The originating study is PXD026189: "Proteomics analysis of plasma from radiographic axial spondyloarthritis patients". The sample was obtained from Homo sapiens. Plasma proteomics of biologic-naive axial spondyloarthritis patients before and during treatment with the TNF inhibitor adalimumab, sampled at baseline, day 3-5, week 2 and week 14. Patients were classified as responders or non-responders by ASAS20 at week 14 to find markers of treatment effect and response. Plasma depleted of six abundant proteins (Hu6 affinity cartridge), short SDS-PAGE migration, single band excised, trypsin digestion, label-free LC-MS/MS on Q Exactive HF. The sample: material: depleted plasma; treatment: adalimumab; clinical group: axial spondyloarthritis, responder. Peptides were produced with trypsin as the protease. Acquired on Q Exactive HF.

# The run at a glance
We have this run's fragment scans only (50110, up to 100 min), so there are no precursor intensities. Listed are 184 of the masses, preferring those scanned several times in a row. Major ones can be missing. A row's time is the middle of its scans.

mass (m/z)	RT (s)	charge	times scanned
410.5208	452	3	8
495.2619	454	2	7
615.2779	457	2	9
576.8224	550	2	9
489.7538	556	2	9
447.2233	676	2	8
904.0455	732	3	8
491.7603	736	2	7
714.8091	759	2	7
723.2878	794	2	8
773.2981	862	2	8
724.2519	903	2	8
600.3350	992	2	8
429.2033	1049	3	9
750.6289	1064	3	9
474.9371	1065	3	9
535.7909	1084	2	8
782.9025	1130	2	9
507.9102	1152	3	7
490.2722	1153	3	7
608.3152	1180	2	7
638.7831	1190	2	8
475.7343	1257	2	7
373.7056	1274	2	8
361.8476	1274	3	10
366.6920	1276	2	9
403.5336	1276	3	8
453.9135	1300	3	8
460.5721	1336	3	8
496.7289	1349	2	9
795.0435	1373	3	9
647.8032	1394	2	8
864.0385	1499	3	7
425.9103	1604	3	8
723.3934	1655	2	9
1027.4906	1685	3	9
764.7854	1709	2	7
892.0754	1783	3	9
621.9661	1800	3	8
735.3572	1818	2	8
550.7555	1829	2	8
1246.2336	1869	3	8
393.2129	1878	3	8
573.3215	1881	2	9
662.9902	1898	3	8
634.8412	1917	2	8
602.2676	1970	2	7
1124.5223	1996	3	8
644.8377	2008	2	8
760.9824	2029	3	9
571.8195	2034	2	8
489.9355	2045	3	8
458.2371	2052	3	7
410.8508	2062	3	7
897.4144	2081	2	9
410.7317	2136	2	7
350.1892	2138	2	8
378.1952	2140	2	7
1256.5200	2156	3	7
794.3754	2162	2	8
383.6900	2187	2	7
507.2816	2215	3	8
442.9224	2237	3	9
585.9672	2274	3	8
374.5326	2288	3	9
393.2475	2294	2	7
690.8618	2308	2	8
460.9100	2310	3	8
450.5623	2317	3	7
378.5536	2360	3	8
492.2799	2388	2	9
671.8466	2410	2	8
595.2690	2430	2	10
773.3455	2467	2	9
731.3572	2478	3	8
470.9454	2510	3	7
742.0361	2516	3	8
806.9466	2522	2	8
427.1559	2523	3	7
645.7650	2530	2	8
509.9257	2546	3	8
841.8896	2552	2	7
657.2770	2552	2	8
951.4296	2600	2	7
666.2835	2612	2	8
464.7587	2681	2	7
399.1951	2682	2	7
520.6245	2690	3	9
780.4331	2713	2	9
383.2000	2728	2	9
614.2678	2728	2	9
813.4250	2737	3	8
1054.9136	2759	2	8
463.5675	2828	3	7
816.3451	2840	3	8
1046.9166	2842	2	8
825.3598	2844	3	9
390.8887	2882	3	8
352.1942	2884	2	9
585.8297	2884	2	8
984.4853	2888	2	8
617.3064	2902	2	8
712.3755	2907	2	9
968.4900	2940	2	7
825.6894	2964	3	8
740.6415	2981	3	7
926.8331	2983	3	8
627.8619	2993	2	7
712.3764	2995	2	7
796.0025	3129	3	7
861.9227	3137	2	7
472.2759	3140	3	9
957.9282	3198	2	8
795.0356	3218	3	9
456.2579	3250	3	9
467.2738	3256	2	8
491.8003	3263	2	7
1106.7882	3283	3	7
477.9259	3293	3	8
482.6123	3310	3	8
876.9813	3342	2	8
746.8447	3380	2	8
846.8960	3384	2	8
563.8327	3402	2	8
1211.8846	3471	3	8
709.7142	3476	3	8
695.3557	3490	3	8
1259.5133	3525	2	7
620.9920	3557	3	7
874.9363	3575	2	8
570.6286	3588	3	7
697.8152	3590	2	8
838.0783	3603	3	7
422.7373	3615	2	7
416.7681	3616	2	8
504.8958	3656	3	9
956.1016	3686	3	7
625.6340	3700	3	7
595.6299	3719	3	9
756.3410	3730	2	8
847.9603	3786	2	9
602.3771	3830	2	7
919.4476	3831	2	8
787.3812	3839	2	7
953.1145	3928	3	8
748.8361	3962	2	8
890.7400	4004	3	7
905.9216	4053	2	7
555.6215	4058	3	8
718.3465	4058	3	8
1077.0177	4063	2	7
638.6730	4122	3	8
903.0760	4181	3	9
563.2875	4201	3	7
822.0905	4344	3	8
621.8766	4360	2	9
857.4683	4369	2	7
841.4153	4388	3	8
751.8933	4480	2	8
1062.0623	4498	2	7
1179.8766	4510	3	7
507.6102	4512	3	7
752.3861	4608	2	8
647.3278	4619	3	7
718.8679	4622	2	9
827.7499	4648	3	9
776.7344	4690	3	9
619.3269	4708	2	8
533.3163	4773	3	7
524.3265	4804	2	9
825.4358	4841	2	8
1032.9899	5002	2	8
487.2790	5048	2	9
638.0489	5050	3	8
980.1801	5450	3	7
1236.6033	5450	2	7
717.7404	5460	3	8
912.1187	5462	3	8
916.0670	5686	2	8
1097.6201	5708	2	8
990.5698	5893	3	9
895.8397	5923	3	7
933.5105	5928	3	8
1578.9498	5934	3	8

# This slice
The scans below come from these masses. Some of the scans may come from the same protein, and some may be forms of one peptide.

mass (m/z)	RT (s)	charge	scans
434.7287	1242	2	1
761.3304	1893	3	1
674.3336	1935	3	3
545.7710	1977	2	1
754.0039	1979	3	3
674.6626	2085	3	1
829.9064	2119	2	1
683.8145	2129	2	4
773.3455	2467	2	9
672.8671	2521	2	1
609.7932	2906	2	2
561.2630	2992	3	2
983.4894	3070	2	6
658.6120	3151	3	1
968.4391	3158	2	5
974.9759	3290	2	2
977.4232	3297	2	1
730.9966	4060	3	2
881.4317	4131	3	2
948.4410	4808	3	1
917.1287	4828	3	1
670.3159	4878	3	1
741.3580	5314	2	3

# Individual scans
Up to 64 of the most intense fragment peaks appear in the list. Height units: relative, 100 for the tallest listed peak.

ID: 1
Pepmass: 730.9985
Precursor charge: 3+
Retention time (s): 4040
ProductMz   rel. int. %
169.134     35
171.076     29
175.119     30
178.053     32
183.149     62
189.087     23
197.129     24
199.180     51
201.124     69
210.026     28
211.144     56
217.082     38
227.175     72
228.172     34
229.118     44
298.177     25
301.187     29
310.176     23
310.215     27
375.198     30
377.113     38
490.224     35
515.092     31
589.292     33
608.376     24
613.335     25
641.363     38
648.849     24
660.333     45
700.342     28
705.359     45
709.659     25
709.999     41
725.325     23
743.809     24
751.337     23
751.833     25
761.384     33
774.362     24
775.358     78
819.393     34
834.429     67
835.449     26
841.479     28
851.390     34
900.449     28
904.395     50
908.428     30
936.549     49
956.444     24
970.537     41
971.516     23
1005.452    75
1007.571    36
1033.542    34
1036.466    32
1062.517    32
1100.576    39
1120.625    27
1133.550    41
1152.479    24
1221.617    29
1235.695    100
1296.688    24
Peptide call: TDC[Carbamidomethyl]LSLPSFENAIPM[Oxidation]GEKK and a potassium ion in place of a proton (+37.956 Da), position not fixed by the fragments
P(correct): 40%
Source protein: Complement factor H (CFH, P08603), if the peptide is right
Ion assignments: 189.087 (a2), 217.082 (b2), 377.113 (b3), 641.363 (y6-CH4SO), 705.359 (y6), 709.659 (parent-CH4SO+++), 709.999 (parent-CH4SO+++ isotope), 725.325 (parent-NH3+++), 751.337 (y13++), 751.833 (y13++ isotope), 819.393 (y15-CH4SO++), 851.390 (y15++), 1036.466 (y18-H2O++)

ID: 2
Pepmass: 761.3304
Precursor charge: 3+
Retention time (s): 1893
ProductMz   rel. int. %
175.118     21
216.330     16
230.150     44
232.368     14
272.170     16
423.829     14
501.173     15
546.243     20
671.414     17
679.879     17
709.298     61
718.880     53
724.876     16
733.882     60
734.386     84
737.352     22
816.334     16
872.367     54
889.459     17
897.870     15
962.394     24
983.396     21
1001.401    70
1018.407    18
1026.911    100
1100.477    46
Peptide call: TKEEYGHSEVVEYYC[Carbamidomethyl]NPR with a sodium ion in place of a proton (+21.982 Da); the site is not settled
P(correct): 90%
Source protein: Complement factor H (CFH, P08603)
Ion assignments: 175.118 (y1), 230.150 (b2), 272.170 (y2), 546.243 (y4), 709.298 (y5), 816.334 (y13++), 872.367 (y6), 897.870 (y14++), 962.394 (y15++), 983.396 (y7-H2O), 1001.401 (y7), 1018.407 (y16-NH3++), 1026.911 (y16++), 1100.477 (y8)

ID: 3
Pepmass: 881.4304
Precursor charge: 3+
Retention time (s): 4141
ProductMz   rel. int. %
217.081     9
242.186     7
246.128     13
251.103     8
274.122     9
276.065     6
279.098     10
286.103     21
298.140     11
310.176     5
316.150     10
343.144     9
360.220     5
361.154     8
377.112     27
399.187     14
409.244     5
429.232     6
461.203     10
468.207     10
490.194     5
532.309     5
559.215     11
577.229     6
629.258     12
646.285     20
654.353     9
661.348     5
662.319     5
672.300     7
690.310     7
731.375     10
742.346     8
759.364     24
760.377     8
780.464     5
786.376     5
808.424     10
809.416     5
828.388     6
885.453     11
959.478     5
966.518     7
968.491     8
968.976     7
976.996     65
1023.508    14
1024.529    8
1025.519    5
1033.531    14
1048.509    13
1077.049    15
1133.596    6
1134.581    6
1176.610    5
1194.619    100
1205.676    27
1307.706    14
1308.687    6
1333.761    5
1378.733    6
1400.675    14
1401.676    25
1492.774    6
Peptide call: TDC[Carbamidomethyl]LSLPSFENAIPMGEKKDVYK
P(correct): 99%
Source protein: Complement factor H (CFH, P08603)
Ion assignments: 217.081 (b2), 246.128 (internal C[Carbamidomethyl]L-CO), 274.122 (internal C[Carbamidomethyl]L), 276.065 (internal DC[Carbamidomethyl]), 310.176 (y2), 343.144 (internal C[Carbamidomethyl]LS-H2O), 361.154 (internal C[Carbamidomethyl]LS), 377.112 (b3), 409.244 (y3), 461.203 (internal PSFE), 490.194 (b4), 559.215 (b5-H2O), 577.229 (b5), 646.285 (internal PSFENA), 654.353 (y11++), 662.319 (a6), 672.300 (b6-H2O), 690.310 (b6), 780.464 (y6), 966.518 (y8), 976.996 (y17++), 1024.529 (y18-H2O++), 1033.531 (y18++), 1077.049 (y19++), 1133.596 (y20++), 1176.610 (y10-H2O), 1194.619 (y10), 1307.706 (y11), 1378.733 (y12), 1492.774 (y13)

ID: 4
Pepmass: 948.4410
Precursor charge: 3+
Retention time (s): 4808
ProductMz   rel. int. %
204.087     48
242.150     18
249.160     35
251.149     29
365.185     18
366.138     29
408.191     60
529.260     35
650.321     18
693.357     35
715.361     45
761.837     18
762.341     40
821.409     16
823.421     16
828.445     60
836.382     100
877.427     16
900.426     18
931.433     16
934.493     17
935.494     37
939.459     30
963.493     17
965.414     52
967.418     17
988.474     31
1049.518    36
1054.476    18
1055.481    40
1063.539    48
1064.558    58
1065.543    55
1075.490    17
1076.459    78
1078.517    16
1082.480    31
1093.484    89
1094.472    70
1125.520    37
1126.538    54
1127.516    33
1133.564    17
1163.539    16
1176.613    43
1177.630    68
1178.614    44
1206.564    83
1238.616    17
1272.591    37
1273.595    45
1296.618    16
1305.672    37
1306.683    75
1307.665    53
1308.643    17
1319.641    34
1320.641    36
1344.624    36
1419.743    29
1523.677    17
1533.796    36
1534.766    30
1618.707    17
Peptide call: DGEKVSVLC[Carbamidomethyl]QEN[Deamidated]YLIQEGEEITC[Carbamidomethyl]K isolated at M+1
P(correct): 90%
Source protein: Complement factor H (CFH, P08603)
Ion assignments: 408.191 (y3), 529.260 (b5), 650.321 (y5), 715.361 (b7), 762.341 (b13++), 828.445 (b8), 836.382 (y7), 939.459 (b16++), 965.414 (y8), 988.474 (b9), 1055.481 (y17-H2O++), 1076.459 (y9-NH3), 1093.484 (y9), 1206.564 (y10), 1319.641 (y11), 1320.641 (y11 isotope), 1523.677 (b13)

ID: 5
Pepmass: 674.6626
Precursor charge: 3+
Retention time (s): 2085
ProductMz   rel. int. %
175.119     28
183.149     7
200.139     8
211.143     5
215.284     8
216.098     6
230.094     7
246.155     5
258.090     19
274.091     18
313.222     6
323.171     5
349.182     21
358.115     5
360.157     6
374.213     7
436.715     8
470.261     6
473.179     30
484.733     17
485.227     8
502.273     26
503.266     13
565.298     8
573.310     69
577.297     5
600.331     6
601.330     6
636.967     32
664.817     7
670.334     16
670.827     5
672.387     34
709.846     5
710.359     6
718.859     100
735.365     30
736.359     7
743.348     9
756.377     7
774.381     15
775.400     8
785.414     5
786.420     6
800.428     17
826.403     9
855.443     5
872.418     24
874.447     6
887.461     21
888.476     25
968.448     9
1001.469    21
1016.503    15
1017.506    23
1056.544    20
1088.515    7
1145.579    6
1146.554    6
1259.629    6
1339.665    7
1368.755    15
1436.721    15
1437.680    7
Peptide call: IPC[Carbamidomethyl]SQPPQIEHGTIN[Deamidated]SSR
P(correct): 98%
Source protein: Complement factor H (CFH, P08603)
Ion assignments: 175.119 (y1), 183.149 (a2), 211.143 (b2), 323.171 (internal QPP), 349.182 (y3), 436.715 (y8++), 473.179 (internal PC[Carbamidomethyl]SQ), 565.298 (internal PPQIE), 577.297 (y5), 636.967 (y17+++), 670.334 (y12++), 709.846 (y13-H2O++), 710.359 (y13-NH3++), 718.859 (y13++), 735.365 (y7), 774.381 (y14-NH3++), 826.403 (y15++), 872.418 (y8), 1001.469 (y9), 1339.665 (y12), 1436.721 (y13)

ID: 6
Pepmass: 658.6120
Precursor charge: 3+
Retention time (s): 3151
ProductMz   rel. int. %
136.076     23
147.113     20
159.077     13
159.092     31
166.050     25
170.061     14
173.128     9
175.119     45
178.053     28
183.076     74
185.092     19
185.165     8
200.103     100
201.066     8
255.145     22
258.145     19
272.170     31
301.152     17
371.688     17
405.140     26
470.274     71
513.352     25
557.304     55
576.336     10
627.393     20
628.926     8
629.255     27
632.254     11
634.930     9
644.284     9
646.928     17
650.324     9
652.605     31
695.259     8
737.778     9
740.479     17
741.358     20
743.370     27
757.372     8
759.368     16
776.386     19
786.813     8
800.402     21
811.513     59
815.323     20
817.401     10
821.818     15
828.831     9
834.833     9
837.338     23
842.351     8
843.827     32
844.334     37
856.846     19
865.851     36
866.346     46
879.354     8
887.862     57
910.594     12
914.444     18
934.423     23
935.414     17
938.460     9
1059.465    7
Peptide call: AQTTVTC[Carbamidomethyl]MENGWSPTPR, carrying a potassium ion in place of a proton (+37.956 Da) at an undetermined site
P(correct): 90%
Source protein: Complement factor H (CFH, P08603)
Ion assignments: 159.092 (immonium W), 175.119 (y1), 183.076 (b2-NH3), 185.092 (internal SP), 200.103 (b2), 255.145 (y2-NH3), 272.170 (y2), 301.152 (b3), 470.274 (y4), 557.304 (y5), 634.930 (y16+++), 652.605 (parent-H2O+++), 743.370 (y6), 786.813 (y13++), 800.402 (y7), 828.831 (y14-NH3++), 837.338 (y14++), 879.354 (y15-NH3++), 887.862 (y15++), 914.444 (y8)

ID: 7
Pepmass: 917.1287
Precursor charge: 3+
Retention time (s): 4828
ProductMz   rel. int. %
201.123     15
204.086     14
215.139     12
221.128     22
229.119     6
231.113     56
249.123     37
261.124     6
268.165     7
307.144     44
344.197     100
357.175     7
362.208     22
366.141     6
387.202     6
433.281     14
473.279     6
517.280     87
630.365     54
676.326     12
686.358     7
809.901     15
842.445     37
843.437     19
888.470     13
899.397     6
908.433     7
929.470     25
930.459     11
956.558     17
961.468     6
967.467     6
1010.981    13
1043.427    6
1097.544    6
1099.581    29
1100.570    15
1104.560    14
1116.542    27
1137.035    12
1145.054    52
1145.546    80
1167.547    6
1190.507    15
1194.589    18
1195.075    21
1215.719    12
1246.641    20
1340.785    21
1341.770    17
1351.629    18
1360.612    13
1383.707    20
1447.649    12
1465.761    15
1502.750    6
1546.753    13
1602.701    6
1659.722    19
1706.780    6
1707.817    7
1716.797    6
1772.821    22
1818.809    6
Peptide call: FTIVGPNSVQC[Carbamidomethyl]YHFGLSPDLPIC[Carbamidomethyl]K
P(correct): 90%
Source protein: Complement factor H (CFH, P08603)
Ion assignments: 201.123 (internal LS), 215.139 (internal TI), 221.128 (a2), 229.119 (internal DL), 231.113 (b2-H2O), 249.123 (b2), 307.144 (y2), 344.197 (b3-H2O), 362.208 (b3), 517.280 (y4), 630.365 (y5), 842.445 (y7), 929.470 (y8), 967.467 (y16++), 1010.981 (y17++), 1099.581 (y10), 1116.542 (y19++), 1145.054 (y20++), 1145.546 (y20++ isotope), 1194.589 (y21++), 1246.641 (y11), 1383.707 (y12), 1546.753 (y13), 1706.780 (y14), 1707.817 (b15)

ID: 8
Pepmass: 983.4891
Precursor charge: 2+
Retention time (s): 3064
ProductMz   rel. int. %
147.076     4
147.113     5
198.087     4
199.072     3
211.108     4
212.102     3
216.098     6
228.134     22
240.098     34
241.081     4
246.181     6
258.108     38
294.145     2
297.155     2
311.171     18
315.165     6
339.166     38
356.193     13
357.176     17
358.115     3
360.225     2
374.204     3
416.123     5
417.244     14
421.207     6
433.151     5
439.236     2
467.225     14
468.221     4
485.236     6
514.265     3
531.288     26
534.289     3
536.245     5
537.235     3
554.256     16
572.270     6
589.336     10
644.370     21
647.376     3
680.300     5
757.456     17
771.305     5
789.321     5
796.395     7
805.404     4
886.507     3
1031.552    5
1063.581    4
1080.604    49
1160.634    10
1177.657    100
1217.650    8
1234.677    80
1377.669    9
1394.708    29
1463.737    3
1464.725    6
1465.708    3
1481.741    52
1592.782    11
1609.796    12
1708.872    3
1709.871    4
Peptide call: EQVQSC[Carbamidomethyl]GPPPELLNGNVK
P(correct): 99%
Source protein: Complement factor H (CFH, P08603)
Ion assignments: 147.113 (y1), 198.087 (internal QS-H2O), 216.098 (internal QS), 228.134 (internal QV), 240.098 (b2-H2O), 241.081 (b2-NH3), 246.181 (y2), 258.108 (b2), 297.155 (internal VQS-H2O), 315.165 (internal VQS), 339.166 (b3-H2O), 356.193 (internal QVQ), 357.176 (b3), 360.225 (y3), 417.244 (y4), 421.207 (internal PPPE), 433.151 (internal QSC[Carbamidomethyl]G), 467.225 (b4-H2O), 485.236 (b4), 514.265 (y5-NH3), 531.288 (y5), 534.289 (internal PPPEL), 554.256 (b5-H2O), 572.270 (b5), 589.336 (y11++), 644.370 (y6), 647.376 (internal PPPELL), 757.456 (y7), 771.305 (b7-H2O), 789.321 (b7), 796.395 (y15-H2O++), 805.404 (y15++), 886.507 (y8), 1063.581 (y10-NH3), 1080.604 (y10), 1160.634 (y11-NH3), 1177.657 (y11), 1217.650 (y12-NH3), 1234.677 (y12), 1394.708 (y13), 1463.737 (y14-H2O), 1464.725 (y14-NH3), 1481.741 (y14), 1592.782 (y15-NH3), 1609.796 (y15), 1708.872 (y16), 1709.871 (y16 isotope)

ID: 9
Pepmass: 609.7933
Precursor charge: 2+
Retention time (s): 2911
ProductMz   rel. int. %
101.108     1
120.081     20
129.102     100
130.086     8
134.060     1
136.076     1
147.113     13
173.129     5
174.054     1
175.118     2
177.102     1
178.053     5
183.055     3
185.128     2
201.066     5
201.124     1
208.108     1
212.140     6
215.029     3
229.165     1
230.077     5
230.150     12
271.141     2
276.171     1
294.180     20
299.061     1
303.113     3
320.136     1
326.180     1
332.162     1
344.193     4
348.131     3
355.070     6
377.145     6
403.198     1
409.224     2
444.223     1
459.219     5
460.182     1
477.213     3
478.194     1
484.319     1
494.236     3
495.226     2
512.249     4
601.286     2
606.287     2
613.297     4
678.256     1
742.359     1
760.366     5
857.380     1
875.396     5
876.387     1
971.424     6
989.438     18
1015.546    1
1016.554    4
Peptide call: TKNDFTW[Dioxidation]FK
P(correct): 90%
Source protein: Complement factor H (CFH, P08603)
Ion assignments: 101.108 (immonium K), 120.081 (immonium F), 129.102 (y1-H2O), 130.086 (y1-NH3), 147.113 (y1), 212.140 (b2-H2O), 230.077 (internal ND), 230.150 (b2), 276.171 (y2-H2O), 294.180 (y2), 326.180 (b3-H2O), 344.193 (b3), 377.145 (internal NDF), 459.219 (b4), 478.194 (internal NDFT), 494.236 (y3-H2O), 495.226 (y7++), 512.249 (y3), 601.286 (parent-NH3++), 606.287 (b5), 613.297 (y4), 742.359 (y5-H2O), 760.366 (y5), 857.380 (y6-H2O), 875.396 (y6), 971.424 (y7-H2O), 989.438 (y7)

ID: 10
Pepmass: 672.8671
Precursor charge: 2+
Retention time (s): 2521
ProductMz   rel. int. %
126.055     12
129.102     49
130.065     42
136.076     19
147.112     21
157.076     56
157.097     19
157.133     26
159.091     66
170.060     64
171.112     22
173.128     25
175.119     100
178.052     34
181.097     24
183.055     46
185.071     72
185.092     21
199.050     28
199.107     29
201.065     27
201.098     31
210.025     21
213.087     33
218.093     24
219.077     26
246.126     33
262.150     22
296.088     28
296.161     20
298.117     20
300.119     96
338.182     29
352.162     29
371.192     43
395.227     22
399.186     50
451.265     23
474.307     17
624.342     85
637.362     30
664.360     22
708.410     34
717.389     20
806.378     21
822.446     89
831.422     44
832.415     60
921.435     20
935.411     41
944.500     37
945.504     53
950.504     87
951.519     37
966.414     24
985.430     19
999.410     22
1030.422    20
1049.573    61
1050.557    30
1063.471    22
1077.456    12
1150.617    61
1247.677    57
Peptide call: PPTVQNAYIVSR
P(correct): 99%
Source protein: Complement factor H (CFH, P08603)
Ion assignments: 136.076 (immonium Y), 175.119 (y1), 262.150 (y2), 296.161 (b3), 395.227 (b4), 474.307 (y4), 624.342 (y11++), 637.362 (y5), 664.360 (parent-NH3++), 708.410 (y6), 822.446 (y7), 950.504 (y8), 1049.573 (y9), 1150.617 (y10), 1247.677 (y11)

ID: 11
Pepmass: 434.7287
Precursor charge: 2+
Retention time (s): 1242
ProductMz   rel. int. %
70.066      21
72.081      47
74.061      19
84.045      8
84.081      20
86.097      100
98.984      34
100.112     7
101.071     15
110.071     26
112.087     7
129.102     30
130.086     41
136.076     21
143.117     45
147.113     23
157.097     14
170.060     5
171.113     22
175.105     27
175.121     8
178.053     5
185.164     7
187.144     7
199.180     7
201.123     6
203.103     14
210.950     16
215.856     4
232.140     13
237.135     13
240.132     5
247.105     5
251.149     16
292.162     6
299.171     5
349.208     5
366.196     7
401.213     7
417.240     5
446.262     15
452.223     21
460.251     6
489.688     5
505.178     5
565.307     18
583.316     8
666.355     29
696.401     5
Peptide call: TTTLNYR
P(correct): 50%
Source protein: Complement factor H (CFH, P08603), if the peptide is right
Ion assignments: 74.061 (a1), 86.097 (immonium L/I), 112.087 (immonium R-NH3), 136.076 (immonium Y), 175.105 (a2), 175.121 (y1), 203.103 (b2), 417.240 (b4), 452.223 (y3), 565.307 (y4), 666.355 (y5)

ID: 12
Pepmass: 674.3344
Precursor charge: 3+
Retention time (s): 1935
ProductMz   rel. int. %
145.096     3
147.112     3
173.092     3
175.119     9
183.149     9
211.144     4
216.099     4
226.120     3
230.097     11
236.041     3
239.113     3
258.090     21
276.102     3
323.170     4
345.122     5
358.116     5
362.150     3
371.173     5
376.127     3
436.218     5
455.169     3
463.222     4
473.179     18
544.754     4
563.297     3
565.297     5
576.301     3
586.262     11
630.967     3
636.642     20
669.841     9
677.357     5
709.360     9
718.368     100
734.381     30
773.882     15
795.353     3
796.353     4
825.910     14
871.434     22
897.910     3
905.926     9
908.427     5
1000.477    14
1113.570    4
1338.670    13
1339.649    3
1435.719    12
Compared with scan 5, this peptide measures about 0.98 Da lighter. Shared peaks include scan 5's b2 and y1. Shifted by that mass, divided by the ion's charge: that scan's y5 to 576.301, y7 to 734.381, y8 to 871.434, y8++ to 436.218, y9 to 1000.477.
Peptide call: IPC[Carbamidomethyl]SQPPQIEHGTINSSR
P(correct): 99%
Source protein: Complement factor H (CFH, P08603)
Ion assignments: 175.119 (y1), 183.149 (a2), 211.144 (b2), 216.099 (internal SQ), 226.120 (internal QP), 230.097 (internal PC[Carbamidomethyl]-CO), 258.090 (internal PC[Carbamidomethyl]), 323.170 (internal QPP), 345.122 (internal PC[Carbamidomethyl]S), 358.116 (internal C[Carbamidomethyl]SQ-H2O), 371.173 (b3), 376.127 (internal C[Carbamidomethyl]SQ), 436.218 (y8++), 463.222 (y4), 473.179 (internal PC[Carbamidomethyl]SQ), 565.297 (internal PPQIE), 576.301 (y5), 586.262 (b5), 636.642 (y17+++), 669.841 (y12++), 677.357 (y6), 709.360 (y13-H2O++), 718.368 (y13++), 734.381 (y7), 773.882 (y14-NH3++), 825.910 (y15++), 871.434 (y8), 905.926 (y16++), 908.427 (b8), 1000.477 (y9), 1113.570 (y10), 1338.670 (y12), 1435.719 (y13)

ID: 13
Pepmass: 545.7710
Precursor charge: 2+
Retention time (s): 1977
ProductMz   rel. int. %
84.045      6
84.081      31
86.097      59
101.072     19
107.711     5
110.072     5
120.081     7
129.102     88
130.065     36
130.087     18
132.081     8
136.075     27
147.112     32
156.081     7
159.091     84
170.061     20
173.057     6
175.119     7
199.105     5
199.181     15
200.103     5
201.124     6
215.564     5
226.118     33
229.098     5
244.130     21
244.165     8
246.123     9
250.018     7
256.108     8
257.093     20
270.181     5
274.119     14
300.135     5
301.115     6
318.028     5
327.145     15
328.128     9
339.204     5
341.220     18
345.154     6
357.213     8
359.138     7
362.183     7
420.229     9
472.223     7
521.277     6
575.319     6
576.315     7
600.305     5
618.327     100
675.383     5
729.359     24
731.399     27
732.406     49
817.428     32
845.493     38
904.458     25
Peptide call: WSAQPTC[Carbamidomethyl]IK
P(correct): 99%
Source protein: Complement factor H (CFH, P08603)
Ion assignments: 84.045 (immonium Q-NH3), 84.081 (immonium K-NH3), 86.097 (immonium L/I), 101.072 (immonium Q), 129.102 (y1-H2O), 130.087 (y1-NH3), 147.112 (y1), 159.091 (immonium W), 200.103 (internal AQ), 226.118 (internal QP), 246.123 (a2), 256.108 (b2-H2O), 274.119 (b2), 327.145 (b3-H2O), 345.154 (b3), 359.138 (internal PTC[Carbamidomethyl]), 420.229 (y3), 472.223 (internal PTC[Carbamidomethyl]I), 521.277 (y4), 618.327 (y5), 729.359 (y6-NH3), 817.428 (y7), 904.458 (y8)

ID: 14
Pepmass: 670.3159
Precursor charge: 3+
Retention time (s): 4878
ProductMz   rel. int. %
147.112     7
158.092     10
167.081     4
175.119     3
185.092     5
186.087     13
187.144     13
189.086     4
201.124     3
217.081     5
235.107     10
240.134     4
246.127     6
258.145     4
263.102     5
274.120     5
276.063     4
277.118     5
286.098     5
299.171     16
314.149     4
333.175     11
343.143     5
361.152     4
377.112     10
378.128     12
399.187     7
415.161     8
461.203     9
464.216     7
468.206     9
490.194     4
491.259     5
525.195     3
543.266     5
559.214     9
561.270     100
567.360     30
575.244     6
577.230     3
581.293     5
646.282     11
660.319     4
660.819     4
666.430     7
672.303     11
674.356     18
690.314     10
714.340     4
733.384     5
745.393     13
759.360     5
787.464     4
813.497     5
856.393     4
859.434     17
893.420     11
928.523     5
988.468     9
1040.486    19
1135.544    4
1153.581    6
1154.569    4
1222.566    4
Relative to scan 3, this peptide measures about 633.34 Da lighter. Recurring here: that scan's b2, b3, b4, b5 and b6. Moved by the same mass: scan 3's y8 to 333.175 (y3 here), y10 to 561.270 (y5 here), y11 to 674.356 (y6 here), y12 to 745.393 (y7 here), y13 to 859.434 (y8 here).
Peptide call: TDC[Carbamidomethyl]LSLPSFENAIPMGEK
P(correct): 99%
Source protein: Complement factor H (CFH, P08603)
Ion assignments: 147.112 (y1), 158.092 (internal NA-CO), 167.081 (internal PS-H2O), 185.092 (internal PS), 186.087 (internal NA), 189.086 (a2), 201.124 (internal LS), 217.081 (b2), 235.107 (internal SF), 246.127 (internal C[Carbamidomethyl]L-CO), 258.145 (y2-H2O), 274.120 (internal C[Carbamidomethyl]L), 276.063 (internal DC[Carbamidomethyl]), 277.118 (internal FE), 299.171 (internal NAI), 333.175 (y3), 343.143 (internal C[Carbamidomethyl]LS-H2O), 361.152 (internal C[Carbamidomethyl]LS), 377.112 (b3), 415.161 (internal PMGE), 461.203 (internal PSFE), 464.216 (y4), 490.194 (b4), 543.266 (y5-H2O), 559.214 (b5-H2O), 561.270 (y5), 575.244 (internal PSFEN), 577.230 (b5), 646.282 (internal PSFENA), 660.319 (y12++), 660.819 (y12++ isotope), 672.303 (b6-H2O), 674.356 (y6), 690.314 (b6), 745.393 (y7), 856.393 (b8-H2O), 859.434 (y8), 988.468 (y9), 1135.544 (y10), 1222.566 (y11)

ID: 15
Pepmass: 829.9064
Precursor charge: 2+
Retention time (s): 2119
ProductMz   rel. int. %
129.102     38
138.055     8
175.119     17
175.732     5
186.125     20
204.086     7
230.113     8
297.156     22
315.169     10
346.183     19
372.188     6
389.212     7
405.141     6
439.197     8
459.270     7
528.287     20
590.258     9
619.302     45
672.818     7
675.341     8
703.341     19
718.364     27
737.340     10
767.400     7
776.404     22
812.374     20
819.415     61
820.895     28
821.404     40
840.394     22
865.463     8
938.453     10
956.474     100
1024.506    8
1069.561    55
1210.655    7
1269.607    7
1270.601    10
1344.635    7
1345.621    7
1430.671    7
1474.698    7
Peptide call: GKEGW[Dioxidation]IHTVC[Carbamidomethyl]INGR
P(correct): 90%
Source protein: Complement factor H (CFH, P08603)
Ion assignments: 175.119 (y1), 186.125 (b2), 297.156 (b3-H2O), 315.169 (b3), 346.183 (y3), 372.188 (b4), 405.141 (internal EGW[Dioxidation]), 459.270 (y4), 590.258 (b5), 619.302 (y5), 672.818 (y11++), 703.341 (b6), 718.364 (y6), 737.340 (y12++), 819.415 (y7), 820.895 (parent-H2O++), 821.404 (parent-NH3++), 840.394 (b7), 938.453 (y8-H2O), 956.474 (y8), 1069.561 (y9), 1269.607 (y10-H2O), 1270.601 (y10-NH3), 1344.635 (y11)

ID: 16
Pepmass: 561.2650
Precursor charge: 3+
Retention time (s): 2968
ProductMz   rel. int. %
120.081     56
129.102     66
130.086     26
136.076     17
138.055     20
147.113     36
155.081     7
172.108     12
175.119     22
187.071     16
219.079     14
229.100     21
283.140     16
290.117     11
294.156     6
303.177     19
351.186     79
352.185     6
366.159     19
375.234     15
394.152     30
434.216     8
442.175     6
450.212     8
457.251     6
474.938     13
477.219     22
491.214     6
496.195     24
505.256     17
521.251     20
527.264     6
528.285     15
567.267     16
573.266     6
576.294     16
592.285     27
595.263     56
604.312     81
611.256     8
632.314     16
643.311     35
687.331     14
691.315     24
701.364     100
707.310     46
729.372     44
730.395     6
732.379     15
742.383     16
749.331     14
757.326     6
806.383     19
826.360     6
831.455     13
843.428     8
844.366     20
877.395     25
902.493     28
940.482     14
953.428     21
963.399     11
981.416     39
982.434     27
Peptide call: C[Pyro-carbamidomethyl]LGEKWSHPPSC[Carbamidomethyl]IK
P(correct): 35%
Source protein: Complement factor H (CFH, P08603), if the peptide is right
Ion assignments: 129.102 (y1-H2O), 130.086 (y1-NH3), 147.113 (y1), 229.100 (a2), 351.186 (y6++), 442.175 (internal PPSC[Carbamidomethyl]), 491.214 (b8++), 604.312 (y5), 701.364 (y6), 826.360 (b7-H2O), 844.366 (b7), 953.428 (a8), 981.416 (b8)

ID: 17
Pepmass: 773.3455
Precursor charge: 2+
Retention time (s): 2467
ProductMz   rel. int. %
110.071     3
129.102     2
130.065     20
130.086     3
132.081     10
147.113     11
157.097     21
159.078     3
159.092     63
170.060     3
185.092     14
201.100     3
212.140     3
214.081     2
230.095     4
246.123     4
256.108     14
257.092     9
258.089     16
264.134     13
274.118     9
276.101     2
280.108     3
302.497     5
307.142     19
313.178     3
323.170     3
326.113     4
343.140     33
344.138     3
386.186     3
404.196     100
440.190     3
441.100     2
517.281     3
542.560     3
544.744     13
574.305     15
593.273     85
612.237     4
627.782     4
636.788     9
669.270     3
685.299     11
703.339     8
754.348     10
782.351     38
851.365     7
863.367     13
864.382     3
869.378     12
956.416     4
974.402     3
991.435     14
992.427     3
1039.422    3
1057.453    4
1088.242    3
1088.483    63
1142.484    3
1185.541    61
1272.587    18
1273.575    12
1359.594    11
Peptide call: WSSPPQC[Carbamidomethyl]EGLPC[Carbamidomethyl]K
P(correct): 99%
Source protein: Complement factor H (CFH, P08603)
Ion assignments: 129.102 (y1-H2O), 130.086 (y1-NH3), 147.113 (y1), 157.097 (internal SP-CO), 159.092 (immonium W), 185.092 (internal SP), 230.095 (internal PC[Carbamidomethyl]-CO), 246.123 (a2), 256.108 (b2-H2O), 258.089 (internal PC[Carbamidomethyl]), 274.118 (b2), 307.142 (y2), 323.170 (internal PPQ), 343.140 (b3-H2O), 386.186 (y3-H2O), 404.196 (y3), 440.190 (b4-H2O), 517.281 (y4), 544.744 (y9++), 574.305 (y5), 593.273 (y10++), 627.782 (y11-H2O++), 636.788 (y11++), 685.299 (internal PQC[Carbamidomethyl]EGL), 703.339 (y6), 863.367 (y7), 974.402 (y8-NH3), 991.435 (y8), 1088.483 (y9), 1142.484 (b10), 1185.541 (y10), 1272.587 (y11), 1359.594 (y12)

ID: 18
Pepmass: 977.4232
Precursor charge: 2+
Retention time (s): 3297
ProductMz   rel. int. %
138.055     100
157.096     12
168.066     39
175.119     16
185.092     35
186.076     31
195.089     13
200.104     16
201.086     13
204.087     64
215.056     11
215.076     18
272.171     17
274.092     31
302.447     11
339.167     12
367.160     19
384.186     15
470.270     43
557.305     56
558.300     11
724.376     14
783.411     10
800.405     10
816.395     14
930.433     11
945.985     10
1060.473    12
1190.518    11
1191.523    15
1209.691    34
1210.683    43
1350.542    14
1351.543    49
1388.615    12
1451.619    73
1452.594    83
Peptide call: AQTTVTC[Carbamidomethyl]M[Oxidation]EN[Deamidated]GWSPTPR isolated at M+1
P(correct): 65%
Alternatives: AQ[Deamidated]TTVTC[Carbamidomethyl]MEN[Deamidated]GW[Oxidation]SPTPR (20%)
Source protein: Complement factor H (CFH, P08603)
Ion assignments for the first candidate: 175.119 (y1), 200.104 (b2), 272.171 (y2), 384.186 (b4-H2O), 470.270 (y4), 557.305 (y5), 800.405 (y7), 1191.523 (y10), 1351.543 (y11), 1452.594 (y12)

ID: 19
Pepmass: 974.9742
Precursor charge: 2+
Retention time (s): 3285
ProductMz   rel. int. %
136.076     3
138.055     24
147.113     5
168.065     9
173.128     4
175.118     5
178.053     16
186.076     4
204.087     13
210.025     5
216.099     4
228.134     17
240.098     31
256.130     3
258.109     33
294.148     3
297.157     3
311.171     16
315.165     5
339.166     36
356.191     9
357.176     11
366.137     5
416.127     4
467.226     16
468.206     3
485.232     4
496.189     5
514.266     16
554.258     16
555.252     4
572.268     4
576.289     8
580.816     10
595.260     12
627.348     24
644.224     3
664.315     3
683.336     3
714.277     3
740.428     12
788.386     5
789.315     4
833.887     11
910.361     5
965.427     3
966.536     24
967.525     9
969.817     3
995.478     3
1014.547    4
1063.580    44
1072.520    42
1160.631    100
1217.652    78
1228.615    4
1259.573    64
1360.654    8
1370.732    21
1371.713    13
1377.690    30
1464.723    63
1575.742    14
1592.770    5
Peptide call: EQVQSC[Carbamidomethyl]GPPPELLN[Ammonia-loss]GNVK
P(correct): 35%
Alternatives: EQVQSC[Carbamidomethyl]GPPPELLNGN[Ammonia-loss]VK (35%)
Source protein: Complement factor H (CFH, P08603), if the peptide is right
Ion assignments for the first candidate: 147.113 (y1), 216.099 (internal QS), 228.134 (internal QV), 240.098 (b2-H2O), 258.109 (b2), 297.157 (internal VQS-H2O), 315.165 (internal VQS), 339.166 (b3-H2O), 356.191 (internal QVQ), 357.176 (b3), 467.226 (b4-H2O), 468.206 (b4-NH3), 485.232 (b4), 514.266 (y5), 554.258 (b5-H2O), 555.252 (b5-NH3), 572.268 (b5), 580.816 (y11++), 627.348 (y6), 714.277 (b6-H2O), 740.428 (y7), 788.386 (y15-NH3++), 789.315 (b7), 965.427 (b9-H2O), 966.536 (y9), 1063.580 (y10), 1160.631 (y11), 1217.652 (y12), 1360.654 (y13-NH3), 1377.690 (y13), 1464.723 (y14), 1575.742 (y15-NH3), 1592.770 (y15)

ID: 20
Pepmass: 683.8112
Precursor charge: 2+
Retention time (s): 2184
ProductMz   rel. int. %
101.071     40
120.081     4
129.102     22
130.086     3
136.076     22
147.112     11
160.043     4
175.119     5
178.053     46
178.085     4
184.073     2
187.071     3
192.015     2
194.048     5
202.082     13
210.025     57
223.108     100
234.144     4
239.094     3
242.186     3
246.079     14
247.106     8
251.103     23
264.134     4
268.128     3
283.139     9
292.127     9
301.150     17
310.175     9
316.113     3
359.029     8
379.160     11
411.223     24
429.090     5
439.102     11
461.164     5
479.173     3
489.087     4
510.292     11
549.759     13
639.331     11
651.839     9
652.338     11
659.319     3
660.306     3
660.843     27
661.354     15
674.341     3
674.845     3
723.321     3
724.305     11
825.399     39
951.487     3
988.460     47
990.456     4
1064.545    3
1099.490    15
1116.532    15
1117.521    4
Peptide call: SYQYGEEVTYK
P(correct): 99%
Source protein: Complement factor H (CFH, P08603)
Ion assignments: 101.071 (immonium Q), 129.102 (y1-H2O), 130.086 (y1-NH3), 136.076 (immonium Y), 147.112 (y1), 187.071 (internal GE), 223.108 (a2), 251.103 (b2), 264.134 (internal YQ-CO), 292.127 (internal YQ), 310.175 (y2), 316.113 (internal GEE), 379.160 (b3), 411.223 (y3), 479.173 (internal YGEE), 510.292 (y4), 549.759 (y9-H2O++), 639.331 (y5), 825.399 (y7), 988.460 (y8), 1099.490 (y9-NH3)

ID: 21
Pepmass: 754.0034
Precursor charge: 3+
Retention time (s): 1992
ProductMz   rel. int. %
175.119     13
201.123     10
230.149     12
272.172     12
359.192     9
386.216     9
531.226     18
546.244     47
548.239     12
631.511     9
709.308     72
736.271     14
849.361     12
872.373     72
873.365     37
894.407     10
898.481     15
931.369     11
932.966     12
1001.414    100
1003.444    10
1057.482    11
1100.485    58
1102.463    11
Against scan 2, this peptide measures about 21.98 Da lighter. Recurring here: that scan's b2, y1, y2, y4, y5, y6, y7 and y8.
Peptide call: TKEEYGHSEVVEYYC[Carbamidomethyl]NPR
P(correct): 99%
Source protein: Complement factor H (CFH, P08603)
Ion assignments: 175.119 (y1), 230.149 (b2), 272.172 (y2), 359.192 (b3), 386.216 (y3), 531.226 (b9++), 546.244 (y4), 709.308 (y5), 849.361 (b14-NH3++), 872.373 (y6), 1001.414 (y7), 1100.485 (y8)

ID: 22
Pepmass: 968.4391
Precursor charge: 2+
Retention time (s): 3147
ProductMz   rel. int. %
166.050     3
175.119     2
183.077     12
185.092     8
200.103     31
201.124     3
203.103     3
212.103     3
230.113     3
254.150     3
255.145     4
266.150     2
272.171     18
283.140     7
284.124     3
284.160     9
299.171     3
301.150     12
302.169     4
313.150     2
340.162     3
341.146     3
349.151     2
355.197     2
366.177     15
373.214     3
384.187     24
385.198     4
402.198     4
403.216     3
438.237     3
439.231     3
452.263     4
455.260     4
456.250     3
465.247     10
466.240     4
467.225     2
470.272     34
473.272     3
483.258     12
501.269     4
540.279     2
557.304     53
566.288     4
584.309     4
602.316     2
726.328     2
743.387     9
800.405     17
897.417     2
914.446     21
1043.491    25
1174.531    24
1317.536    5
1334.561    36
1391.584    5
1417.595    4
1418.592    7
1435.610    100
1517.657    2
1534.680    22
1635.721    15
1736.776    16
Against scan 6, the neutral mass is about 37.95 Da lighter. The peaks in common include that scan's b3, y1, y2, y4, y5, y6, y7 and y8.
Peptide call: AQTTVTC[Carbamidomethyl]MENGWSPTPR
P(correct): 99%
Source protein: Complement factor H (CFH, P08603)
Ion assignments: 175.119 (y1), 183.077 (b2-NH3), 185.092 (internal SP), 200.103 (b2), 201.124 (internal TV), 203.103 (internal TT), 212.103 (internal QT-H2O), 230.113 (internal QT), 255.145 (y2-NH3), 272.171 (y2), 283.140 (b3-H2O), 284.124 (b3-NH3), 284.160 (internal TTV-H2O), 301.150 (b3), 302.169 (internal TTV), 384.187 (b4-H2O), 402.198 (b4), 403.216 (internal TTVT), 452.263 (y4-H2O), 470.272 (y4), 473.272 (a5), 483.258 (b5-H2O), 501.269 (b5), 540.279 (y5-NH3), 557.304 (y5), 584.309 (b6-H2O), 602.316 (b6), 743.387 (y6), 800.405 (y7), 897.417 (y8-NH3), 914.446 (y8), 1043.491 (y9), 1174.531 (y10), 1317.536 (y11-NH3), 1334.561 (y11), 1417.595 (y12-H2O), 1418.592 (y12-NH3), 1435.610 (y12), 1517.657 (y13-NH3), 1534.680 (y13), 1635.721 (y14), 1736.776 (y15)

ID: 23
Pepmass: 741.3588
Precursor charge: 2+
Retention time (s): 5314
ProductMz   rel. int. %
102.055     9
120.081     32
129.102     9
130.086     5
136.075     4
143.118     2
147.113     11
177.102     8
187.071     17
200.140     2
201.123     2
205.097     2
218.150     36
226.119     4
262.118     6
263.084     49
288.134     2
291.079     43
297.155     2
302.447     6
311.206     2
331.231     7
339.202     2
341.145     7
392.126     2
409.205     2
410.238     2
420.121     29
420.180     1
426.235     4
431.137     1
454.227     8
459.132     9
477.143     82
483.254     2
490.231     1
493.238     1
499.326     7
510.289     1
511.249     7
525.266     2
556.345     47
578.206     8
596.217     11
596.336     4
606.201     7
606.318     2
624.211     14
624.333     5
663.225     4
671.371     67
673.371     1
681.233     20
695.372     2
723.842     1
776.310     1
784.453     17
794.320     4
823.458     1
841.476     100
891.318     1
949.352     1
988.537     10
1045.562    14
Peptide call: C[Carbamidomethyl]FEGFGIDGPAIAK
P(correct): 99%
Source protein: Complement factor H (CFH, P08603)
Ion assignments: 102.055 (immonium E), 120.081 (immonium F), 129.102 (y1-H2O), 130.086 (y1-NH3), 147.113 (y1), 177.102 (internal GF-CO), 187.071 (internal EG), 200.140 (y2-H2O), 201.123 (y2-NH3), 205.097 (internal GF), 218.150 (y2), 226.119 (internal GPA), 262.118 (internal GFG), 331.231 (y3), 339.202 (internal GPAI), 341.145 (internal DGPA), 499.326 (y5), 556.345 (y6), 671.371 (y7), 784.453 (y8), 823.458 (y9-H2O), 841.476 (y9), 988.537 (y10), 1045.562 (y11)

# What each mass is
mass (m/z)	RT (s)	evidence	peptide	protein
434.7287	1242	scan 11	TTTLNYR (uncertain)	CFH, if the peptide is right
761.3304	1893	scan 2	TKEEYGHSEVVEYYC[Carbamidomethyl]NPR plus a sodium ion in place of a proton (+21.982 Da), site not determined	CFH
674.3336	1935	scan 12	IPC[Carbamidomethyl]SQPPQIEHGTINSSR	CFH
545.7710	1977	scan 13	WSAQPTC[Carbamidomethyl]IK	CFH
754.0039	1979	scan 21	TKEEYGHSEVVEYYC[Carbamidomethyl]NPR	CFH
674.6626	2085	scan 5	IPC[Carbamidomethyl]SQPPQIEHGTIN[Deamidated]SSR	CFH
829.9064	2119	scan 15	GKEGW[Dioxidation]IHTVC[Carbamidomethyl]INGR	CFH
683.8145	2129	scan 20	SYQYGEEVTYK	CFH
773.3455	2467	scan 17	WSSPPQC[Carbamidomethyl]EGLPC[Carbamidomethyl]K	CFH
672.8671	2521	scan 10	PPTVQNAYIVSR	CFH
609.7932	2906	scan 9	TKNDFTW[Dioxidation]FK	CFH
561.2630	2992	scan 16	C[Pyro-carbamidomethyl]LGEKWSHPPSC[Carbamidomethyl]IK (only a guess)	CFH, if the peptide is right
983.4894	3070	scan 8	EQVQSC[Carbamidomethyl]GPPPELLNGNVK	CFH
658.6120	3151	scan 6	AQTTVTC[Carbamidomethyl]MENGWSPTPR + a potassium ion in place of a proton (+37.956 Da) (site open)	CFH
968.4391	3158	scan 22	AQTTVTC[Carbamidomethyl]MENGWSPTPR	CFH
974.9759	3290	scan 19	EQVQSC[Carbamidomethyl]GPPPELLN[Ammonia-loss]GNVK (only a guess)	CFH, if the peptide is right
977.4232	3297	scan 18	AQTTVTC[Carbamidomethyl]M[Oxidation]EN[Deamidated]GWSPTPR isolated at M+1 (modification uncertain)	CFH
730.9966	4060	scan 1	TDC[Carbamidomethyl]LSLPSFENAIPM[Oxidation]GEKK plus a potassium ion in place of a proton (+37.956 Da), site not determined (only a guess)	CFH, if the peptide is right
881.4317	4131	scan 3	TDC[Carbamidomethyl]LSLPSFENAIPMGEKKDVYK	CFH
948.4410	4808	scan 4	DGEKVSVLC[Carbamidomethyl]QEN[Deamidated]YLIQEGEEITC[Carbamidomethyl]K isolated at M+1	CFH
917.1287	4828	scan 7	FTIVGPNSVQC[Carbamidomethyl]YHFGLSPDLPIC[Carbamidomethyl]K	CFH
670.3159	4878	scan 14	TDC[Carbamidomethyl]LSLPSFENAIPMGEK	CFH
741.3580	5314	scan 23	C[Carbamidomethyl]FEGFGIDGPAIAK	CFH

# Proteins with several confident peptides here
- Scans 2, 3, 4, 5, 6, 7, 8, 9, 10, 12, 13, 14, 15, 17, 18, 20, 21, 22 and 23: 15 peptides of Complement factor H (CFH, P08603). These scans cover residues 425-441, 499-507, 519-527, 601-642, 645-662, 783-796, 831-854, 868-885, 920-932, 948-972, 987-1009 and 1051-1062 of its 1231 residues. Scans 1, 11, 16 and 19 may belong here too.